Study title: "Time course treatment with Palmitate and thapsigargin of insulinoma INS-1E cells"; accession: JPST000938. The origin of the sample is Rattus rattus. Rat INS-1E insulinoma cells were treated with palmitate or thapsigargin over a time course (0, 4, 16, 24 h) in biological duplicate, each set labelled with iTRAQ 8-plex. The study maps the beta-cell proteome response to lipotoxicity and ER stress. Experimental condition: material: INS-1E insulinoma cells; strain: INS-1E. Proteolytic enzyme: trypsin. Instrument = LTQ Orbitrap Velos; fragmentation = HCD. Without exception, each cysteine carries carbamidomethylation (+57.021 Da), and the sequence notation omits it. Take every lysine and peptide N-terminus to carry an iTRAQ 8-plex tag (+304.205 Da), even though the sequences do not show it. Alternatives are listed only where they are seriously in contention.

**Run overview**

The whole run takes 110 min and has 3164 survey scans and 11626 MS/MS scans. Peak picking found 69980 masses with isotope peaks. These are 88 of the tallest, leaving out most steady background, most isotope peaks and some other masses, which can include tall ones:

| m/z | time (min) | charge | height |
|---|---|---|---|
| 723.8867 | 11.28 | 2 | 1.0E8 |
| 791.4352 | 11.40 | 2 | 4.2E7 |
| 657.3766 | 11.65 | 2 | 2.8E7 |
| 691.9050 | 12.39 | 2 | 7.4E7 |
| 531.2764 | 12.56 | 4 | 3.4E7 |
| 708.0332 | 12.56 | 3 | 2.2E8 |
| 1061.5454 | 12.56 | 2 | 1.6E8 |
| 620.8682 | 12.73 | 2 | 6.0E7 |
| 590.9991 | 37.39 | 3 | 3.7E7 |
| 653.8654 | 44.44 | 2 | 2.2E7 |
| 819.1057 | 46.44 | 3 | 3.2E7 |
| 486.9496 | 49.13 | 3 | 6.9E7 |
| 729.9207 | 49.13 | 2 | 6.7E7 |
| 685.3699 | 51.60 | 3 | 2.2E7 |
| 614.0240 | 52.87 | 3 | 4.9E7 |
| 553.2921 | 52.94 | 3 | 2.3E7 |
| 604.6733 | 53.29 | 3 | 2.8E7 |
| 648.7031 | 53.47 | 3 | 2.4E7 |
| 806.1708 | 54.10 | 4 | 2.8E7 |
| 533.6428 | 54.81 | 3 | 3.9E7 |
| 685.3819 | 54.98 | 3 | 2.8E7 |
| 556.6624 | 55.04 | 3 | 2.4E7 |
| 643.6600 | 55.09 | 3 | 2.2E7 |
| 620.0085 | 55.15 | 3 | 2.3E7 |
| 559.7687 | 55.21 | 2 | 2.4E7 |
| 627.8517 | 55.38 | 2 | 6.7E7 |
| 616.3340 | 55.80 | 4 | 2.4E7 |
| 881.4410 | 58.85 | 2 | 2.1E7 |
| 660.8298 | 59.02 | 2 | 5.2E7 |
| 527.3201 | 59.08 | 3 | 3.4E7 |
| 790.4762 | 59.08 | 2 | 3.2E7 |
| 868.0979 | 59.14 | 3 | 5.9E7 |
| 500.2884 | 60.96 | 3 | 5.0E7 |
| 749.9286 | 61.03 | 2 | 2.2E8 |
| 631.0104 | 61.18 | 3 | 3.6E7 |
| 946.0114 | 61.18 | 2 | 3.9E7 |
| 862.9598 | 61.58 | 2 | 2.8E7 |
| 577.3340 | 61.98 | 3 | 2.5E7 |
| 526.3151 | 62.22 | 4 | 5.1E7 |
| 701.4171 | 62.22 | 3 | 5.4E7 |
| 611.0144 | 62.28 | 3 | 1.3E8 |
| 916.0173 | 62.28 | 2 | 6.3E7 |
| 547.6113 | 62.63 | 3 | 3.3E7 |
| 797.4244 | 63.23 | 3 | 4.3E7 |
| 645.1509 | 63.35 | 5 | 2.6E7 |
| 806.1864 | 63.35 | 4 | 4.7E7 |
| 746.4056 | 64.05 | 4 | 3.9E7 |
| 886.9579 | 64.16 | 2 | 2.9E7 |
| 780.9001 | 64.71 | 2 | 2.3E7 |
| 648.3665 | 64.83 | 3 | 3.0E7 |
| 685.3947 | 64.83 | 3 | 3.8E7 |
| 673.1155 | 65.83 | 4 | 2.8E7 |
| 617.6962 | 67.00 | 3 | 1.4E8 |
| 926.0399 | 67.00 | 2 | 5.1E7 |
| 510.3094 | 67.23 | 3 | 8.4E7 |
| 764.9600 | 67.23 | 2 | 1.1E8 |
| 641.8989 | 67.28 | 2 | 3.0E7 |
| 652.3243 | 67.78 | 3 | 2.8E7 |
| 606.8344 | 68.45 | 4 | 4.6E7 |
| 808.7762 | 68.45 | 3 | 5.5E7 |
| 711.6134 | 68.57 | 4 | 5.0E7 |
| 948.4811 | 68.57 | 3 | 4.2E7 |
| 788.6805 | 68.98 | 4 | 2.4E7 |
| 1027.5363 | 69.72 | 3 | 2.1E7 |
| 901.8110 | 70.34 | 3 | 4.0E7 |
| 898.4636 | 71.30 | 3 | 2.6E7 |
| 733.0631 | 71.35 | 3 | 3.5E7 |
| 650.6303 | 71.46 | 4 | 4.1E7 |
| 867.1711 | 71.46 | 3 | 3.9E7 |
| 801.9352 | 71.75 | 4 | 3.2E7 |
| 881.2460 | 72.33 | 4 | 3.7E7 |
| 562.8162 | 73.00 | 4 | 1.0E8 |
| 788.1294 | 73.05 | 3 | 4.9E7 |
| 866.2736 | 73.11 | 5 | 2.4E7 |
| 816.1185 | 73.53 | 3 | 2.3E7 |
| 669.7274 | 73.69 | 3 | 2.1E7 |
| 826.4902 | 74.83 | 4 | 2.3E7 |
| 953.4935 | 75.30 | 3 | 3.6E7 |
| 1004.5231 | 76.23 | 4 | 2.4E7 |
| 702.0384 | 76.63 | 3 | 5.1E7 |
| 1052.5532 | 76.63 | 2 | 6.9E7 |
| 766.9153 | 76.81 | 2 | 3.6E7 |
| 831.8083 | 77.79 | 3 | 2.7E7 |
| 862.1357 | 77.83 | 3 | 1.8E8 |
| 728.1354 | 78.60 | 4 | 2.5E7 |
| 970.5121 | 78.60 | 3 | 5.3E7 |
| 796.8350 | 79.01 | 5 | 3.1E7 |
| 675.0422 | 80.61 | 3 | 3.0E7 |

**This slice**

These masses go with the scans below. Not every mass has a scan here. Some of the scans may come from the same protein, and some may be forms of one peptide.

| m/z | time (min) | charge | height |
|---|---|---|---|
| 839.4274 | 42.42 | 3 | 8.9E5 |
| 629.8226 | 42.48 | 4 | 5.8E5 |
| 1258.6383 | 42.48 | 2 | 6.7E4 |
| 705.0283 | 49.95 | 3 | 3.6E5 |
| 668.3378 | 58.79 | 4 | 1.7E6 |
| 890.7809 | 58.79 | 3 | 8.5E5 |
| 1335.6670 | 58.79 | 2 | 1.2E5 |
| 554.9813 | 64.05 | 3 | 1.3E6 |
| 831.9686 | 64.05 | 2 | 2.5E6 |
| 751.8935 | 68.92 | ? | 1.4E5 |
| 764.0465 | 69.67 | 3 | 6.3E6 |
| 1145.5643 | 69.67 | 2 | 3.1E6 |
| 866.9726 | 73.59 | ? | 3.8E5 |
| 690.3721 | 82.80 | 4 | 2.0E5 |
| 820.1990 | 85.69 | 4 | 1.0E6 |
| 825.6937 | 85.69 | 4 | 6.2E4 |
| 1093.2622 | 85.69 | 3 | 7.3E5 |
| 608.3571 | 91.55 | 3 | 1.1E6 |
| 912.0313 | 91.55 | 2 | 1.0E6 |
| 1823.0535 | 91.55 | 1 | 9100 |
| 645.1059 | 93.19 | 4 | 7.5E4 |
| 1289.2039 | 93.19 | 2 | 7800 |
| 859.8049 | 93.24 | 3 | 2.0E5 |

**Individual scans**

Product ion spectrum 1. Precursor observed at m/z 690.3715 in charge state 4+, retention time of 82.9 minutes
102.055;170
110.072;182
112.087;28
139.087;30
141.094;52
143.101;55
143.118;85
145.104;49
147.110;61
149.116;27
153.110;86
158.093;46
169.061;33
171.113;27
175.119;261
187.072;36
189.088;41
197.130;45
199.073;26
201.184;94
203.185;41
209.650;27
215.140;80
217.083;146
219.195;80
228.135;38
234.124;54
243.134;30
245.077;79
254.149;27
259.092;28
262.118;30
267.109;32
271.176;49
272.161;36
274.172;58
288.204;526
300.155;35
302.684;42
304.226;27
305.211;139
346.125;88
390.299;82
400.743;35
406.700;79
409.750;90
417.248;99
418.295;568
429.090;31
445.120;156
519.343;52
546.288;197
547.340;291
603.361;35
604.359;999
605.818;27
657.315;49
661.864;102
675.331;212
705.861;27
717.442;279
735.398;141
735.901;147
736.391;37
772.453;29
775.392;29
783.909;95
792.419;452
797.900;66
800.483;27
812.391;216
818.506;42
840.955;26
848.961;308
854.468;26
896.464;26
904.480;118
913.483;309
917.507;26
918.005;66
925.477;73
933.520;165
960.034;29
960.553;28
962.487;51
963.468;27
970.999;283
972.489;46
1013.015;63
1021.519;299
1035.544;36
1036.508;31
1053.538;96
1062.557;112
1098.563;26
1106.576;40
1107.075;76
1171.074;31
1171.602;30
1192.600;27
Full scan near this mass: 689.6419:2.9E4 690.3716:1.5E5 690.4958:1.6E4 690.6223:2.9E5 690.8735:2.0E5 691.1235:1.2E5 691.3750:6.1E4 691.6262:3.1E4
Top hit: LEGLTDEINFLRQIHEEEIR
Assignment confidence: 99%
Fragment annotation:
| m/z | ion |
|---|---|
| 604.359 | b3 |
| 418.295 | b1 |
| 288.204 | y2 |
| 792.419 | y12++ |
| 913.483 | y14++ |
| 848.961 | y13++ |
| 1021.519 | y16++ |
| 547.340 | b2 |
| 970.999 | y15++ |
| 717.442 | b4 |
| 175.119 | y1 |
| 812.391 | y6 |
| 675.331 | y5 |
| 546.288 | y4 |
| 110.072 | immonium H |
| 102.055 | immonium E |
| 933.520 | b6 |
| 735.901 | y11++ iso1 |
| 217.083 | internal-TD |
| 735.398 | y11++ |
| 305.211 | whole tag |
| 904.480 | y14-H2O++ |
| 1062.557 | b7 |
| 661.864 | y10++ |
| 417.248 | y3 |
| 1053.538 | y8 |
| 783.909 | y12-NH3++ |
| 346.125 | internal-TDE |
| 143.118 | internal-GL-CO |
| 390.299 | a1 |
| 215.140 | internal-LT |
| 406.700 | y6++ |
| 245.077 | internal-DE |
| 1107.075 | y18++ iso1 |
| 925.477 | y7 |
| 1013.015 | y16-NH3++ |
| 234.124 | internal-NF-CO |
| 519.343 | a2 |
| 962.487 | y15-NH3++ |
| 271.176 | y2-NH3 |
| 657.315 | y5-H2O |
| 158.093 | y1-NH3 |
| 197.130 | internal-LT-H2O |
| 818.506 | b5 |
| 189.088 | internal-TD-CO |
| 1106.576 | y18++ |
| 228.135 | internal-IN |
| 736.391 | y11++ iso2 |
| 272.161 | internal-GLT |
| 187.072 | internal-EG |
| 300.155 | internal-EGL |
| 169.061 | internal-EG-H2O |
| 267.109 | internal-HE |
| 1036.508 | y8-NH3 |
| 262.118 | internal-NF |
| 243.134 | internal-EI |
| 259.092 | internal-EE |
| 112.087 | immonium R-NH3 |
| 800.483 | b5-H2O |
| 254.149 | internal-GLT-H2O |
| 171.113 | internal-GL |
| 1192.600 | y9-NH3 |
| 917.507 | b13++ |
| 199.073 | internal-TD-H2O |

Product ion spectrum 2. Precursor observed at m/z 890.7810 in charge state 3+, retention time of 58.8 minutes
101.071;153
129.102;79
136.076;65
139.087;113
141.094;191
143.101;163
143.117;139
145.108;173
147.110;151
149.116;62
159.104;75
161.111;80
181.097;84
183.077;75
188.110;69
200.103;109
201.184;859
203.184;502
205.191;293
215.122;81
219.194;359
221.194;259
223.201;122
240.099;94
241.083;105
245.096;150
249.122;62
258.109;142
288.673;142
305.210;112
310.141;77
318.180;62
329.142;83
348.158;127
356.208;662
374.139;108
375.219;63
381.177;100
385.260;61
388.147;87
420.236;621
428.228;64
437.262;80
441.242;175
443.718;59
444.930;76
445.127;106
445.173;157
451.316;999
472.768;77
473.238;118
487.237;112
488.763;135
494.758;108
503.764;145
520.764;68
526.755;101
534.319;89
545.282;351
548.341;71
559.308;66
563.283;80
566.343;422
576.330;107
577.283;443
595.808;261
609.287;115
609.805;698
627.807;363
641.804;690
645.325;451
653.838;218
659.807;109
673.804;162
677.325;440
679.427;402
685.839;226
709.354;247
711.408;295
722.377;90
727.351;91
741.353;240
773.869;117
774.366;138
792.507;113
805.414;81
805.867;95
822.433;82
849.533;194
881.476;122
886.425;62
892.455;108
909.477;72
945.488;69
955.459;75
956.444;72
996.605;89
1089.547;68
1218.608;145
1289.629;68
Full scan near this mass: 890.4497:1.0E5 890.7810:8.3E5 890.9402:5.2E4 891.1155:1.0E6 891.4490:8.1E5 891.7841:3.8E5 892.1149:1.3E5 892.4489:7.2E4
Top hit: DRYM[+15.9949]SPM[+15.9949]EAQEFGILDK
Assignment confidence: 99%
Fragment annotation:
| m/z | ion |
|---|---|
| 451.316 | y1 |
| 420.236 | b1 |
| 566.343 | y2 |
| 679.427 | y3 |
| 711.408 | a3 |
| 849.533 | y5 |
| 673.804 | b8++ |
| 445.173 | internal-PM[+15.9949]EA |
| 101.071 | immonium Q |
| 288.673 | b2++ |
| 609.287 | b7++ |
| 792.507 | y4 |
| 305.210 | whole tag |
| 487.237 | b5++ |
| 374.139 | internal-PM[+15.9949]E |
| 576.330 | b2 |
| 526.755 | b6-H2O++ |
| 722.377 | b3-NH3 |
| 996.605 | y6 |
| 329.142 | internal-EAQ |
| 822.433 | b4-CH4SO |
| 955.459 | b5-H2O |
| 909.477 | b5-CH4SO |
| 956.444 | b5-NH3 |
| 548.341 | a2 |
| 559.308 | b2-NH3 |
| 136.076 | immonium Y |
| 318.180 | internal-FGI |
| 886.425 | b4 |
| 443.718 | b4++ |

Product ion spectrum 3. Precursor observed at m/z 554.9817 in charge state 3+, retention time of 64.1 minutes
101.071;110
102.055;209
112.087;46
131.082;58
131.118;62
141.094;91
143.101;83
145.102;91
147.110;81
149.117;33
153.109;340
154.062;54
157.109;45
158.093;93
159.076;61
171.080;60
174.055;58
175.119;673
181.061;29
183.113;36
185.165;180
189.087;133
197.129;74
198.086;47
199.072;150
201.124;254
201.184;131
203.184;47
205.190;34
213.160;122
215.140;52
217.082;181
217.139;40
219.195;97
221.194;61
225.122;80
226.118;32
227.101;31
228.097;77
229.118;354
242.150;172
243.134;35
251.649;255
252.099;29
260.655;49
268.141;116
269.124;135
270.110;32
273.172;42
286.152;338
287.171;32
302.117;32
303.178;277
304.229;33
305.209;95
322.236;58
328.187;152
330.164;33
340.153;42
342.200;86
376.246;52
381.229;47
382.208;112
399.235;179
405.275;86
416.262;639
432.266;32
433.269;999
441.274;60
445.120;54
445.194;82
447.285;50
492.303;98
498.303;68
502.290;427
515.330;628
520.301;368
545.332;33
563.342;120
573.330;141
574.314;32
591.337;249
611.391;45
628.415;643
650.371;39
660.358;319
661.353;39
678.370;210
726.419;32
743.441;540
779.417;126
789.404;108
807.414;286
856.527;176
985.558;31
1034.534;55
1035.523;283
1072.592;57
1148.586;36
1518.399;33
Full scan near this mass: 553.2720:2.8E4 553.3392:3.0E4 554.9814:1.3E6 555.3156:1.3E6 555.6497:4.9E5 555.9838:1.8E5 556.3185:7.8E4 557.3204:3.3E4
Top hit: QSASELDLVLQR
Assignment confidence: 99%
Fragment annotation:
| m/z | ion |
|---|---|
| 433.269 | b1 |
| 175.119 | y1 |
| 628.415 | y5 |
| 416.262 | y3 |
| 515.330 | y4 |
| 743.441 | y6 |
| 502.290 | b2-H2O |
| 520.301 | b2 |
| 229.118 | internal-LD |
| 286.152 | y2-NH3 |
| 660.358 | b4-H2O |
| 807.414 | b5 |
| 1035.523 | b7 |
| 303.178 | y2 |
| 201.124 | internal-LD-CO |
| 591.337 | b3 |
| 678.370 | b4 |
| 102.055 | immonium E |
| 217.082 | internal-SE |
| 185.165 | internal-LV-CO |
| 399.235 | y3-NH3 |
| 856.527 | y7 |
| 242.150 | internal-LQ |
| 328.187 | internal-DLV |
| 199.072 | internal-SE-H2O |
| 573.330 | b3-H2O |
| 189.087 | internal-SE-CO |
| 779.417 | a5 |
| 213.160 | internal-LV |
| 563.342 | a3 |
| 101.071 | immonium Q |
| 789.404 | b5-H2O |
| 492.303 | a2 |
| 305.209 | whole tag |
| 158.093 | y1-NH3 |
| 342.200 | internal-LDL |
| 405.275 | a1 |
| 445.194 | internal-SELD |
| 225.122 | internal-EL-H2O |
| 498.303 | y4-NH3 |
| 159.076 | internal-SA |
| 441.274 | internal-LDLV |
| 131.082 | internal-SA-CO |
| 1072.592 | y9 |
| 215.140 | internal-EL-CO |
| 112.087 | immonium R-NH3 |
| 157.109 | y1-H2O |
| 611.391 | y5-NH3 |
| 650.371 | a4 |
| 661.353 | b4-NH3 |
| 1148.586 | b8 |
| 243.134 | internal-EL |
| 330.164 | internal-SEL |
| 726.419 | y6-NH3 |
| 574.314 | b3-NH3 |
| 985.558 | y8 |

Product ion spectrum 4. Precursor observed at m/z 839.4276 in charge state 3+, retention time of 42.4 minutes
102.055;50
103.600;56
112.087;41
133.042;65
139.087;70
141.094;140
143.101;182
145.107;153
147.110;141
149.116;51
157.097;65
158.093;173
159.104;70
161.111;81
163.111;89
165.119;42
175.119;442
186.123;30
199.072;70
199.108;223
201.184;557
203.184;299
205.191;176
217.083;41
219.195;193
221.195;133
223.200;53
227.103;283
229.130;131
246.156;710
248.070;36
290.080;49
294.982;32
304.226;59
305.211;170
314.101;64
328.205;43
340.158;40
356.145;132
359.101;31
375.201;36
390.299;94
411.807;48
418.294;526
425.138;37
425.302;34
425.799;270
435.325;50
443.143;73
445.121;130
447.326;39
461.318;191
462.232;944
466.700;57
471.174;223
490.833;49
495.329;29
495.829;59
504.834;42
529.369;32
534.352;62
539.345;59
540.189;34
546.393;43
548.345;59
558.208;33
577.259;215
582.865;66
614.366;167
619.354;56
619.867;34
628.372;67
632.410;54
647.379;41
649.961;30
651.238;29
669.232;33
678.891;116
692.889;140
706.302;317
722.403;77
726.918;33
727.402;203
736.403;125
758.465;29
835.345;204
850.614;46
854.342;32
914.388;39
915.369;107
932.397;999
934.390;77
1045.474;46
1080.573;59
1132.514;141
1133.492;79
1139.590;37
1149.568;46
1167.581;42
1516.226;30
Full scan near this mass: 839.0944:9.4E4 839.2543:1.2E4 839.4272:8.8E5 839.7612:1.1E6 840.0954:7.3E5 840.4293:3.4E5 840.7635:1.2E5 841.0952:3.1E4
Top hit: LKASSCESIPEEDSEAR
Assignment confidence: 99%
Fragment annotation:
| m/z | ion |
|---|---|
| 932.397 | y8 |
| 462.232 | y4 |
| 246.156 | y2 |
| 418.294 | b1 |
| 175.119 | y1 |
| 706.302 | y6 |
| 227.103 | internal-PE |
| 425.799 | b2++ |
| 471.174 | internal-PEED |
| 199.108 | internal-PE-CO |
| 577.259 | y5 |
| 835.345 | y7 |
| 727.402 | b8-H2O++ |
| 461.318 | b3++ |
| 158.093 | y1-NH3 |
| 305.211 | whole tag |
| 1132.514 | y10 |
| 692.889 | b7++ |
| 356.145 | internal-PEE |
| 229.130 | y2-NH3 |
| 736.403 | b8++ |
| 915.369 | y8-NH3 |
| 390.299 | a1 |
| 199.072 | internal-ES-H2O |
| 628.372 | b6++ |
| 133.042 | immonium C(cam) |
| 539.345 | b5-H2O++ |
| 548.345 | b5++ |
| 495.829 | b4-H2O++ |
| 466.700 | y8++ |
| 619.354 | b6-H2O++ |
| 102.055 | immonium E |
| 290.080 | internal-CE |
| 1045.474 | y9 |
| 850.614 | b2 |
| 504.834 | b4++ |
| 217.083 | internal-ES |
| 112.087 | immonium R-NH3 |
| 914.388 | y8-H2O |
| 375.201 | y3 |
| 248.070 | internal-SC |
| 619.867 | b6-NH3++ |
| 558.208 | internal-PEEDS |

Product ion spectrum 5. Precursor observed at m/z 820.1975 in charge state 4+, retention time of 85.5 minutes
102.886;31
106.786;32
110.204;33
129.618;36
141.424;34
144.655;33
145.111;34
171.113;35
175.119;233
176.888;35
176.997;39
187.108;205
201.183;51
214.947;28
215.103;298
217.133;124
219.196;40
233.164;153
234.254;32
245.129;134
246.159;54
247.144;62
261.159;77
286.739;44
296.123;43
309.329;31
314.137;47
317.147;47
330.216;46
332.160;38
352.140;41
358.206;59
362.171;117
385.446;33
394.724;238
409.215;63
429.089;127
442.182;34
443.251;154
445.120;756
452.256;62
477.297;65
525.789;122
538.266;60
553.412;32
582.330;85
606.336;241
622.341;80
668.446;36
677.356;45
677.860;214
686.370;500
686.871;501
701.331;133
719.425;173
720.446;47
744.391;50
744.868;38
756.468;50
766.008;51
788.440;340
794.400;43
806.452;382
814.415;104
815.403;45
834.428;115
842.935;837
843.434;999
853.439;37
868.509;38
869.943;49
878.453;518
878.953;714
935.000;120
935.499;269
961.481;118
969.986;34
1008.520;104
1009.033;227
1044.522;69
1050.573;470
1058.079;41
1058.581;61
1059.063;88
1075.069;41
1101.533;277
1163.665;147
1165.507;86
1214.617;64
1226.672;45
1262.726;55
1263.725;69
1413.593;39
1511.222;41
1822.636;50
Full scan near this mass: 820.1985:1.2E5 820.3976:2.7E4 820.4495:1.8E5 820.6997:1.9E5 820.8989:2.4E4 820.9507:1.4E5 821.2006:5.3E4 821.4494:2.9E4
Top hit: TAELSPFIVFIAPTDQGAETEALRQLR
Assignment confidence: 99%
Fragment annotation:
| m/z | ion |
|---|---|
| 843.434 | y15++ iso1 |
| 842.935 | y15++ |
| 878.953 | y16++ iso1 |
| 878.453 | y16++ |
| 686.871 | y12++ iso1 |
| 686.370 | y12++ |
| 1050.573 | b7 |
| 806.452 | b5 |
| 788.440 | b5-H2O |
| 606.336 | b3 |
| 175.119 | y1 |
| 1009.033 | y18++ iso1 |
| 677.860 | y12-NH3++ |
| 719.425 | b4 |
| 1163.665 | b8 |
| 935.000 | y17++ |
| 834.428 | y15-NH3++ |
| 1008.520 | y18++ |
| 622.341 | y11++ |
| 1263.725 | b9 iso1 |
| 477.297 | b2 |
| 1058.581 | y19++ iso1 |
| 358.206 | internal-PFI |
| 1262.726 | b9 |
| 756.468 | y6 |
| 869.943 | y16-NH3++ |
| 314.137 | internal-PTD |
| 1226.672 | y11-NH3 |
| 677.356 | y12-H2O++ |
| 296.123 | internal-PTD-H2O |
| 794.400 | y14++ |
| 1058.079 | y19++ |
| 868.509 | y7-NH3 |
| 332.160 | internal-SPF |

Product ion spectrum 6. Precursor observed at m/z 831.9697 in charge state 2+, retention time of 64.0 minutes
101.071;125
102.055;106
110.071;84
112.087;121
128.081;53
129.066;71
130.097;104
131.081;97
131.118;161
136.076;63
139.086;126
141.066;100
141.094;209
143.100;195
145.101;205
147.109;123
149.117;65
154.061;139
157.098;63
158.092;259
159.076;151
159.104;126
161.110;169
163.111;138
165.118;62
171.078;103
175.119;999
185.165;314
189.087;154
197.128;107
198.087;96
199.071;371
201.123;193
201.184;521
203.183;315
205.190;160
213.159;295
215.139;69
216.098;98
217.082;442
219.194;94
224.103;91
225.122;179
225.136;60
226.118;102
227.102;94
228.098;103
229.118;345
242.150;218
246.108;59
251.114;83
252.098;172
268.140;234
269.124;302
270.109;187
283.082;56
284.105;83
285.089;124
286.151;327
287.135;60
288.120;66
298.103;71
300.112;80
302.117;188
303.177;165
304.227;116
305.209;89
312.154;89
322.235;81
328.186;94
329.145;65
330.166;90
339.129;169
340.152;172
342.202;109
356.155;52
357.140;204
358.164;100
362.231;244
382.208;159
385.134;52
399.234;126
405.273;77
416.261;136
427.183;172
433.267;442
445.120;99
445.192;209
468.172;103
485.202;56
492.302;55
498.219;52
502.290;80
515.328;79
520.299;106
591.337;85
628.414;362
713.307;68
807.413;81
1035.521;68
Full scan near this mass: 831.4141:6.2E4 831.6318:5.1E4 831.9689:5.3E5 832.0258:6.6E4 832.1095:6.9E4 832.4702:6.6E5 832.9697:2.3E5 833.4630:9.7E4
The same neutral mass as scan 3, in a different charge state and at about the same time. Recurring here: that scan's b3, b5, b7, y1, y2, y3, y4 and y5.
Top hit: QSASELDLVLQR
Assignment confidence: 99%
Fragment annotation:
| m/z | ion |
|---|---|
| 175.119 | y1 |
| 433.267 | b1 |
| 628.414 | y5 |
| 286.151 | y2-NH3 |
| 158.092 | y1-NH3 |
| 445.192 | internal-SELD |
| 270.109 | internal-ASE-H2O |
| 340.152 | internal-ELD-H2O |
| 303.177 | y2 |
| 416.261 | y3 |
| 399.234 | y3-NH3 |
| 101.071 | immonium Q |
| 112.087 | immonium R-NH3 |
| 342.202 | internal-LDL |
| 520.299 | b2 |
| 102.055 | immonium E |
| 228.098 | internal-SAS-H2O |
| 358.164 | internal-ELD |
| 328.186 | internal-DLV |
| 330.166 | internal-SEL |
| 312.154 | internal-SEL-H2O |
| 305.209 | whole tag |
| 591.337 | b3 |
| 807.413 | b5 |
| 502.290 | b2-H2O |
| 515.328 | y4 |
| 405.273 | a1 |
| 1035.521 | b7 |
| 288.120 | internal-ASE |
| 246.108 | internal-SAS |
| 492.302 | a2 |

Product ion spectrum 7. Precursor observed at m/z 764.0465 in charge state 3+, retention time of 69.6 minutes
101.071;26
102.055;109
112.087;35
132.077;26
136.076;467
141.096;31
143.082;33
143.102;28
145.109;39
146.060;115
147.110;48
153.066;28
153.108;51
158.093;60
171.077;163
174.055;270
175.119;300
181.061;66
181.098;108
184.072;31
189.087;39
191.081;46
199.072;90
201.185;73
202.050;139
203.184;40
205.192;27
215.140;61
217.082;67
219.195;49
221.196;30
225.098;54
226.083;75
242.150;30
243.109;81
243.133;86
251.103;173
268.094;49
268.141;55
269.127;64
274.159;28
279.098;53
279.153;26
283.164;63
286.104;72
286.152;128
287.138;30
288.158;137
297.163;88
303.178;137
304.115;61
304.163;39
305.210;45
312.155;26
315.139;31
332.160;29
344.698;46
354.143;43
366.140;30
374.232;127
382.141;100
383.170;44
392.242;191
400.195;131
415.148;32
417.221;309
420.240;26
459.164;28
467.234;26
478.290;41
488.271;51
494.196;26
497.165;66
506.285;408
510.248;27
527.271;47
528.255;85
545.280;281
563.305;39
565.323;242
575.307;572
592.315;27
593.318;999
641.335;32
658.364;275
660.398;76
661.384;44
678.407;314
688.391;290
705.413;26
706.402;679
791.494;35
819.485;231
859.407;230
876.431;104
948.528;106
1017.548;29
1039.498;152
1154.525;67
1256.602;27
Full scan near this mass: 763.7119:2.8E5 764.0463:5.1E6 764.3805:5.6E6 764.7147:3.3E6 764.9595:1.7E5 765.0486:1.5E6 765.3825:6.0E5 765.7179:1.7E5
Top hit: SNSLLESTDYW[+31.9898]LQNQR
Assignment confidence: 90%
Fragment annotation:
| m/z | ion |
|---|---|
| 593.318 | b3 |
| 706.402 | b4 |
| 575.307 | b3-H2O |
| 136.076 | immonium Y |
| 506.285 | b2 |
| 678.407 | a4 |
| 417.221 | y3 |
| 175.119 | y1 |
| 688.391 | b4-H2O |
| 545.280 | y4 |
| 658.364 | y5 |
| 565.323 | a3 |
| 819.485 | b5 |
| 859.407 | y6-NH3 |
| 392.242 | b1 |
| 251.103 | internal-DY-CO |
| 171.077 | internal-ST-H2O |
| 1039.498 | y7 |
| 303.178 | y2 |
| 400.195 | y3-NH3 |
| 286.152 | y2-NH3 |
| 102.055 | immonium E |
| 948.528 | b6 |
| 876.431 | y6 |
| 382.141 | internal-YW[+31.9898] |
| 199.072 | internal-ES-H2O |
| 243.133 | internal-LE |
| 528.255 | y4-NH3 |
| 243.109 | internal-QN |
| 286.104 | internal-STD-H2O |
| 1154.525 | y8 |
| 217.082 | internal-ES |
| 497.165 | internal-DYW[+31.9898] |
| 215.140 | internal-LE-CO |
| 304.115 | internal-STD |
| 158.093 | y1-NH3 |
| 279.098 | internal-DY |
| 488.271 | b2-H2O |
| 527.271 | y4-H2O |
| 305.210 | whole tag |
| 354.143 | internal-YW[+31.9898]-CO |
| 478.290 | a2 |
| 304.163 | internal-W[+31.9898]L-CO |
| 189.087 | internal-ST |
| 791.494 | a5 |
| 112.087 | immonium R-NH3 |
| 641.335 | y5-NH3 |
| 242.150 | internal-LQ |
| 1017.548 | b7-H2O |
| 332.160 | internal-W[+31.9898]L |
| 101.071 | immonium Q |

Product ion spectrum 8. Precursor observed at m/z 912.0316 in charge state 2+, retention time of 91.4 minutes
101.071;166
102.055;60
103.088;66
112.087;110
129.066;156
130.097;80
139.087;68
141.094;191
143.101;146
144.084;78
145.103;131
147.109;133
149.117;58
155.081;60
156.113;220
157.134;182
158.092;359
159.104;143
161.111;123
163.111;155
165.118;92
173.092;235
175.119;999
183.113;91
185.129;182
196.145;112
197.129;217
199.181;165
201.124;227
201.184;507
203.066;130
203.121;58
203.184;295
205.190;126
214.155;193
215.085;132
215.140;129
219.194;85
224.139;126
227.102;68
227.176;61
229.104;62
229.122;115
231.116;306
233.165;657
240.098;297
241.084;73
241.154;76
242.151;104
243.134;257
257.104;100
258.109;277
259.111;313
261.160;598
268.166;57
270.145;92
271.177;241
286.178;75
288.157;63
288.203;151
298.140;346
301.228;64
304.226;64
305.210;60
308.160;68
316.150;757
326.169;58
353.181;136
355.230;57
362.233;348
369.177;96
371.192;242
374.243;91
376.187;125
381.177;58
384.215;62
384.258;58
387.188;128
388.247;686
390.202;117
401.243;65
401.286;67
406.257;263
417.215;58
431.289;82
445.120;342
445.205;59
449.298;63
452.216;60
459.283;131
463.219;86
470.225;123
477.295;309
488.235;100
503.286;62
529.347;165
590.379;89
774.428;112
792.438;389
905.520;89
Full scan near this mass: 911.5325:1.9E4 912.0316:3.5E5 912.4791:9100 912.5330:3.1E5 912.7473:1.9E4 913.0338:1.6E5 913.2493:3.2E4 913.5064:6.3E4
Top hit: TALSDLFLEQLLR
Assignment confidence: 99%
Fragment annotation:
| m/z | ion |
|---|---|
| 175.119 | y1 |
| 316.150 | internal-LSD |
| 792.438 | b5 |
| 158.092 | y1-NH3 |
| 298.140 | internal-LSD-H2O |
| 477.295 | b2 |
| 406.257 | b1 |
| 371.192 | internal-LEQ |
| 271.177 | y2-NH3 |
| 101.071 | immonium Q |
| 529.347 | y4 |
| 288.203 | y2 |
| 353.181 | internal-LEQ-H2O |
| 459.283 | b2-H2O |
| 387.188 | internal-ALSD |
| 376.187 | internal-DLF |
| 390.202 | internal-FLE |
| 774.428 | b5-H2O |
| 112.087 | immonium R-NH3 |
| 374.243 | internal-LFL |
| 905.520 | b6 |
| 590.379 | b3 |
| 463.219 | internal-SDLF |
| 401.286 | y3 |
| 449.298 | a2 |
| 503.286 | internal-LFLE |
| 305.210 | whole tag |
| 102.055 | immonium E |
| 384.258 | y3-NH3 |
| 355.230 | internal-QLL |

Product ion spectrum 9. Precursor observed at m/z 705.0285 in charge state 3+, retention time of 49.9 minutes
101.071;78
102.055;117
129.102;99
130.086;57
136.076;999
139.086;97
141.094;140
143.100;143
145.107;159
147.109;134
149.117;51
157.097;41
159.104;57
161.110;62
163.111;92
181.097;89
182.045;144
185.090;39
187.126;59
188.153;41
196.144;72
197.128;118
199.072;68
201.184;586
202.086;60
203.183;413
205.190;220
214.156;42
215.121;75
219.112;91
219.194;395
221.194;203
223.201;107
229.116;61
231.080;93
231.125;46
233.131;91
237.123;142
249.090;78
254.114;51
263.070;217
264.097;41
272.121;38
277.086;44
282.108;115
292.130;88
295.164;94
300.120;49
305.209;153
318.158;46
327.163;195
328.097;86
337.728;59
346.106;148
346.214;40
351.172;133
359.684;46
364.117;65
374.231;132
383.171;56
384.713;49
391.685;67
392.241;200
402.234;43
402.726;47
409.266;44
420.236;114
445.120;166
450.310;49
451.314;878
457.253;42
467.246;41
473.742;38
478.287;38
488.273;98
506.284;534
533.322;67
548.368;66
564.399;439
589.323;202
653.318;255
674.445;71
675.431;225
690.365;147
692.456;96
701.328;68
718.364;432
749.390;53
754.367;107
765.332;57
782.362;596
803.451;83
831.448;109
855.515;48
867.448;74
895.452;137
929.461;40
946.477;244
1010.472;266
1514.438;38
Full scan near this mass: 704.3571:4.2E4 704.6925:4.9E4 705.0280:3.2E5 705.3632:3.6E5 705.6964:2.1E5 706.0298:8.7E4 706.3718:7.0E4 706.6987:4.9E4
Top hit: SNM[+15.9949]EIDM[+15.9949]TYQLK
Assignment confidence: 99%
Fragment annotation:
| m/z | ion |
|---|---|
| 136.076 | immonium Y |
| 451.314 | y1 |
| 782.362 | b4 |
| 506.284 | b2 |
| 564.399 | y2 |
| 718.364 | b4-CH4SO |
| 1010.472 | b6 |
| 653.318 | b3 |
| 946.477 | b6-CH4SO |
| 675.431 | y3-NH3 |
| 589.323 | b3-CH4SO |
| 392.241 | b1 |
| 305.209 | whole tag |
| 346.106 | internal-DM[+15.9949]T-H2O |
| 895.452 | b5 |
| 102.055 | immonium E |
| 831.448 | b5-CH4SO |
| 754.367 | a4 |
| 488.273 | b2-H2O |
| 692.456 | y3 |
| 101.071 | immonium Q |
| 867.448 | a5 |
| 674.445 | y3-H2O |
| 364.117 | internal-DM[+15.9949]T |
| 765.332 | b4-NH3 |
| 855.515 | y4 |
| 478.287 | a2 |

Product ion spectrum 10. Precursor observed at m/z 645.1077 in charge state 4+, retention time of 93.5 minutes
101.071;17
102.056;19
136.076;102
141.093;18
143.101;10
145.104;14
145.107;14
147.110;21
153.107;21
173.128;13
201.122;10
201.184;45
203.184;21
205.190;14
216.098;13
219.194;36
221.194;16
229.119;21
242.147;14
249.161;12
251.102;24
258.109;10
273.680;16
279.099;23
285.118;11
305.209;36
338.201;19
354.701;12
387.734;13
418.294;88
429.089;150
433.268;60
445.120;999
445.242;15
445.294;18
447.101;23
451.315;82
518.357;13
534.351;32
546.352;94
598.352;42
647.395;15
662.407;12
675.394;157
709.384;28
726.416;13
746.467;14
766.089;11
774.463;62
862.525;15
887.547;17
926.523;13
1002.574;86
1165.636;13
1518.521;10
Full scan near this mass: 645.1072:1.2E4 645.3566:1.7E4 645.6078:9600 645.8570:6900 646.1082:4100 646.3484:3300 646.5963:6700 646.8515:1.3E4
Top hit: LQEVLDYLTNSASLQM[+15.9949]K
Assignment confidence: 99%
Fragment annotation:
| m/z | ion |
|---|---|
| 675.394 | b3 |
| 136.076 | immonium Y |
| 546.352 | b2 |
| 418.294 | b1 |
| 1002.574 | b6 |
| 451.315 | y1 |
| 774.463 | b4 |
| 598.352 | y2 |
| 305.209 | whole tag |
| 534.351 | y2-CH4SO |
| 709.384 | y3-NH3 |
| 102.056 | immonium E |
| 887.547 | b5 |
| 101.071 | immonium Q |
| 647.395 | a3 |
| 862.525 | y5-CH4SO |
| 746.467 | a4 |
| 926.523 | y5 |
| 1165.636 | b7 |
| 518.357 | a2 |
| 726.416 | y3 |
| 662.407 | y3-CH4SO |

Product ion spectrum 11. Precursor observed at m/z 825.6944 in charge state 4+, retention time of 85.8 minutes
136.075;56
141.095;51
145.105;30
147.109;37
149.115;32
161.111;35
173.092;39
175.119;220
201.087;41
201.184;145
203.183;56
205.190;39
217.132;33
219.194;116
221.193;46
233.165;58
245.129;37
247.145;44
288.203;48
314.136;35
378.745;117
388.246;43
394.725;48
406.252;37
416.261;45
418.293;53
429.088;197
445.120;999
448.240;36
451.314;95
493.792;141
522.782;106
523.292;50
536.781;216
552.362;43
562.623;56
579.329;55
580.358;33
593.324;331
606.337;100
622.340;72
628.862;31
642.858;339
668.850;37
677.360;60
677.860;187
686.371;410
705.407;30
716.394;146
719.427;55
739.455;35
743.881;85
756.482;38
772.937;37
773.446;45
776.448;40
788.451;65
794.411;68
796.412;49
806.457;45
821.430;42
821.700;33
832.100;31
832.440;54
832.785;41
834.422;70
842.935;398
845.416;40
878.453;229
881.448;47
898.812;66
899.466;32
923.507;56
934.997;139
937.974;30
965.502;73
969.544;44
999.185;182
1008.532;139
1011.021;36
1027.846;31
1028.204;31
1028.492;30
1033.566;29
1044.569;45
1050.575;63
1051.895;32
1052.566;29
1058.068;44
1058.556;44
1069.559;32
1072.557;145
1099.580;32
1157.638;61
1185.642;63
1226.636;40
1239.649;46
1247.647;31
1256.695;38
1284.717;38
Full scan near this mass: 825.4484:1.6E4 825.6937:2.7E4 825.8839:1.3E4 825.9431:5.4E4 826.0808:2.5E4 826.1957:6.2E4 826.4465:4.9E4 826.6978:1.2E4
Top hit: no confident match

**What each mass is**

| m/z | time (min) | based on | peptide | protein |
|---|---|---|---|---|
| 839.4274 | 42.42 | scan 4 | LKASSCESIPEEDSEAR | Sphkap |
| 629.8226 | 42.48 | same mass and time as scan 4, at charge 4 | LKASSCESIPEEDSEAR | Sphkap |
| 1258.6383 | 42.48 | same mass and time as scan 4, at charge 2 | LKASSCESIPEEDSEAR | Sphkap |
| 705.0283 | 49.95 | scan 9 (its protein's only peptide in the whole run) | SNM[+15.9949]EIDM[+15.9949]TYQLK | Rock2 (rests on one peptide) |
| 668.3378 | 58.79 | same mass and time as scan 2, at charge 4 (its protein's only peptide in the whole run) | DRYM[+15.9949]SPM[+15.9949]EAQEFGILDK | Clpp (rests on one peptide) |
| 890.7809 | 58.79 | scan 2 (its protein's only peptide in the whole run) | DRYM[+15.9949]SPM[+15.9949]EAQEFGILDK | Clpp (rests on one peptide) |
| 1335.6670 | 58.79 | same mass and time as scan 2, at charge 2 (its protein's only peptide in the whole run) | DRYM[+15.9949]SPM[+15.9949]EAQEFGILDK | Clpp (rests on one peptide) |
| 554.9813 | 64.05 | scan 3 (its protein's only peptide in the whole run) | QSASELDLVLQR | Use1 (rests on one peptide) |
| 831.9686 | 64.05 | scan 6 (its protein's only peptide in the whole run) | QSASELDLVLQR | Use1 (rests on one peptide) |
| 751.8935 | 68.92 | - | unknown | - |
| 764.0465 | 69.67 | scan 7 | SNSLLESTDYW[+31.9898]LQNQR | Sphkap |
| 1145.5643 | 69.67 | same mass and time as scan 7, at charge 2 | SNSLLESTDYW[+31.9898]LQNQR | Sphkap |
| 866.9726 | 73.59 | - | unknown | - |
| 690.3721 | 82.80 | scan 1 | LEGLTDEINFLRQIHEEEIR | Krt8 (or a close relative) |
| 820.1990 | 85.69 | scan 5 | TAELSPFIVFIAPTDQGAETEALRQLR | Mpp1 |
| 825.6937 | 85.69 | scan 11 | unknown | - |
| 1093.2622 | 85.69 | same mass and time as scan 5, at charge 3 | TAELSPFIVFIAPTDQGAETEALRQLR | Mpp1 |
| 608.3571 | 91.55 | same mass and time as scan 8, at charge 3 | TALSDLFLEQLLR | Mpp1 |
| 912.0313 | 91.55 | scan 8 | TALSDLFLEQLLR | Mpp1 |
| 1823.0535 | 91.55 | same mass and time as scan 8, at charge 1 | TALSDLFLEQLLR | Mpp1 |
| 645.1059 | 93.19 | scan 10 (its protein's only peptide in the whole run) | LQEVLDYLTNSASLQM[+15.9949]K | Uba3 (rests on one peptide) |
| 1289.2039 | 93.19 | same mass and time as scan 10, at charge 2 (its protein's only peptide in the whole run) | LQEVLDYLTNSASLQM[+15.9949]K | Uba3 (rests on one peptide) |
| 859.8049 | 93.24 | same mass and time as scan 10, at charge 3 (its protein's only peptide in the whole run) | LQEVLDYLTNSASLQM[+15.9949]K | Uba3 (rests on one peptide) |

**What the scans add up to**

- Scans 4 and 7: 2 peptides of A-kinase anchor protein SPHKAP (Sphkap, P0C6C0, Rattus norvegicus). These scans cover residues 48-63 and 1059-1075 of its 1683 residues.
- Scans 5 and 8: 2 peptides of 55 kDa erythrocyte membrane protein (Mpp1, Q6F6B2, Rattus norvegicus). These scans cover residues 21-33 and 391-417 of its 467 residues.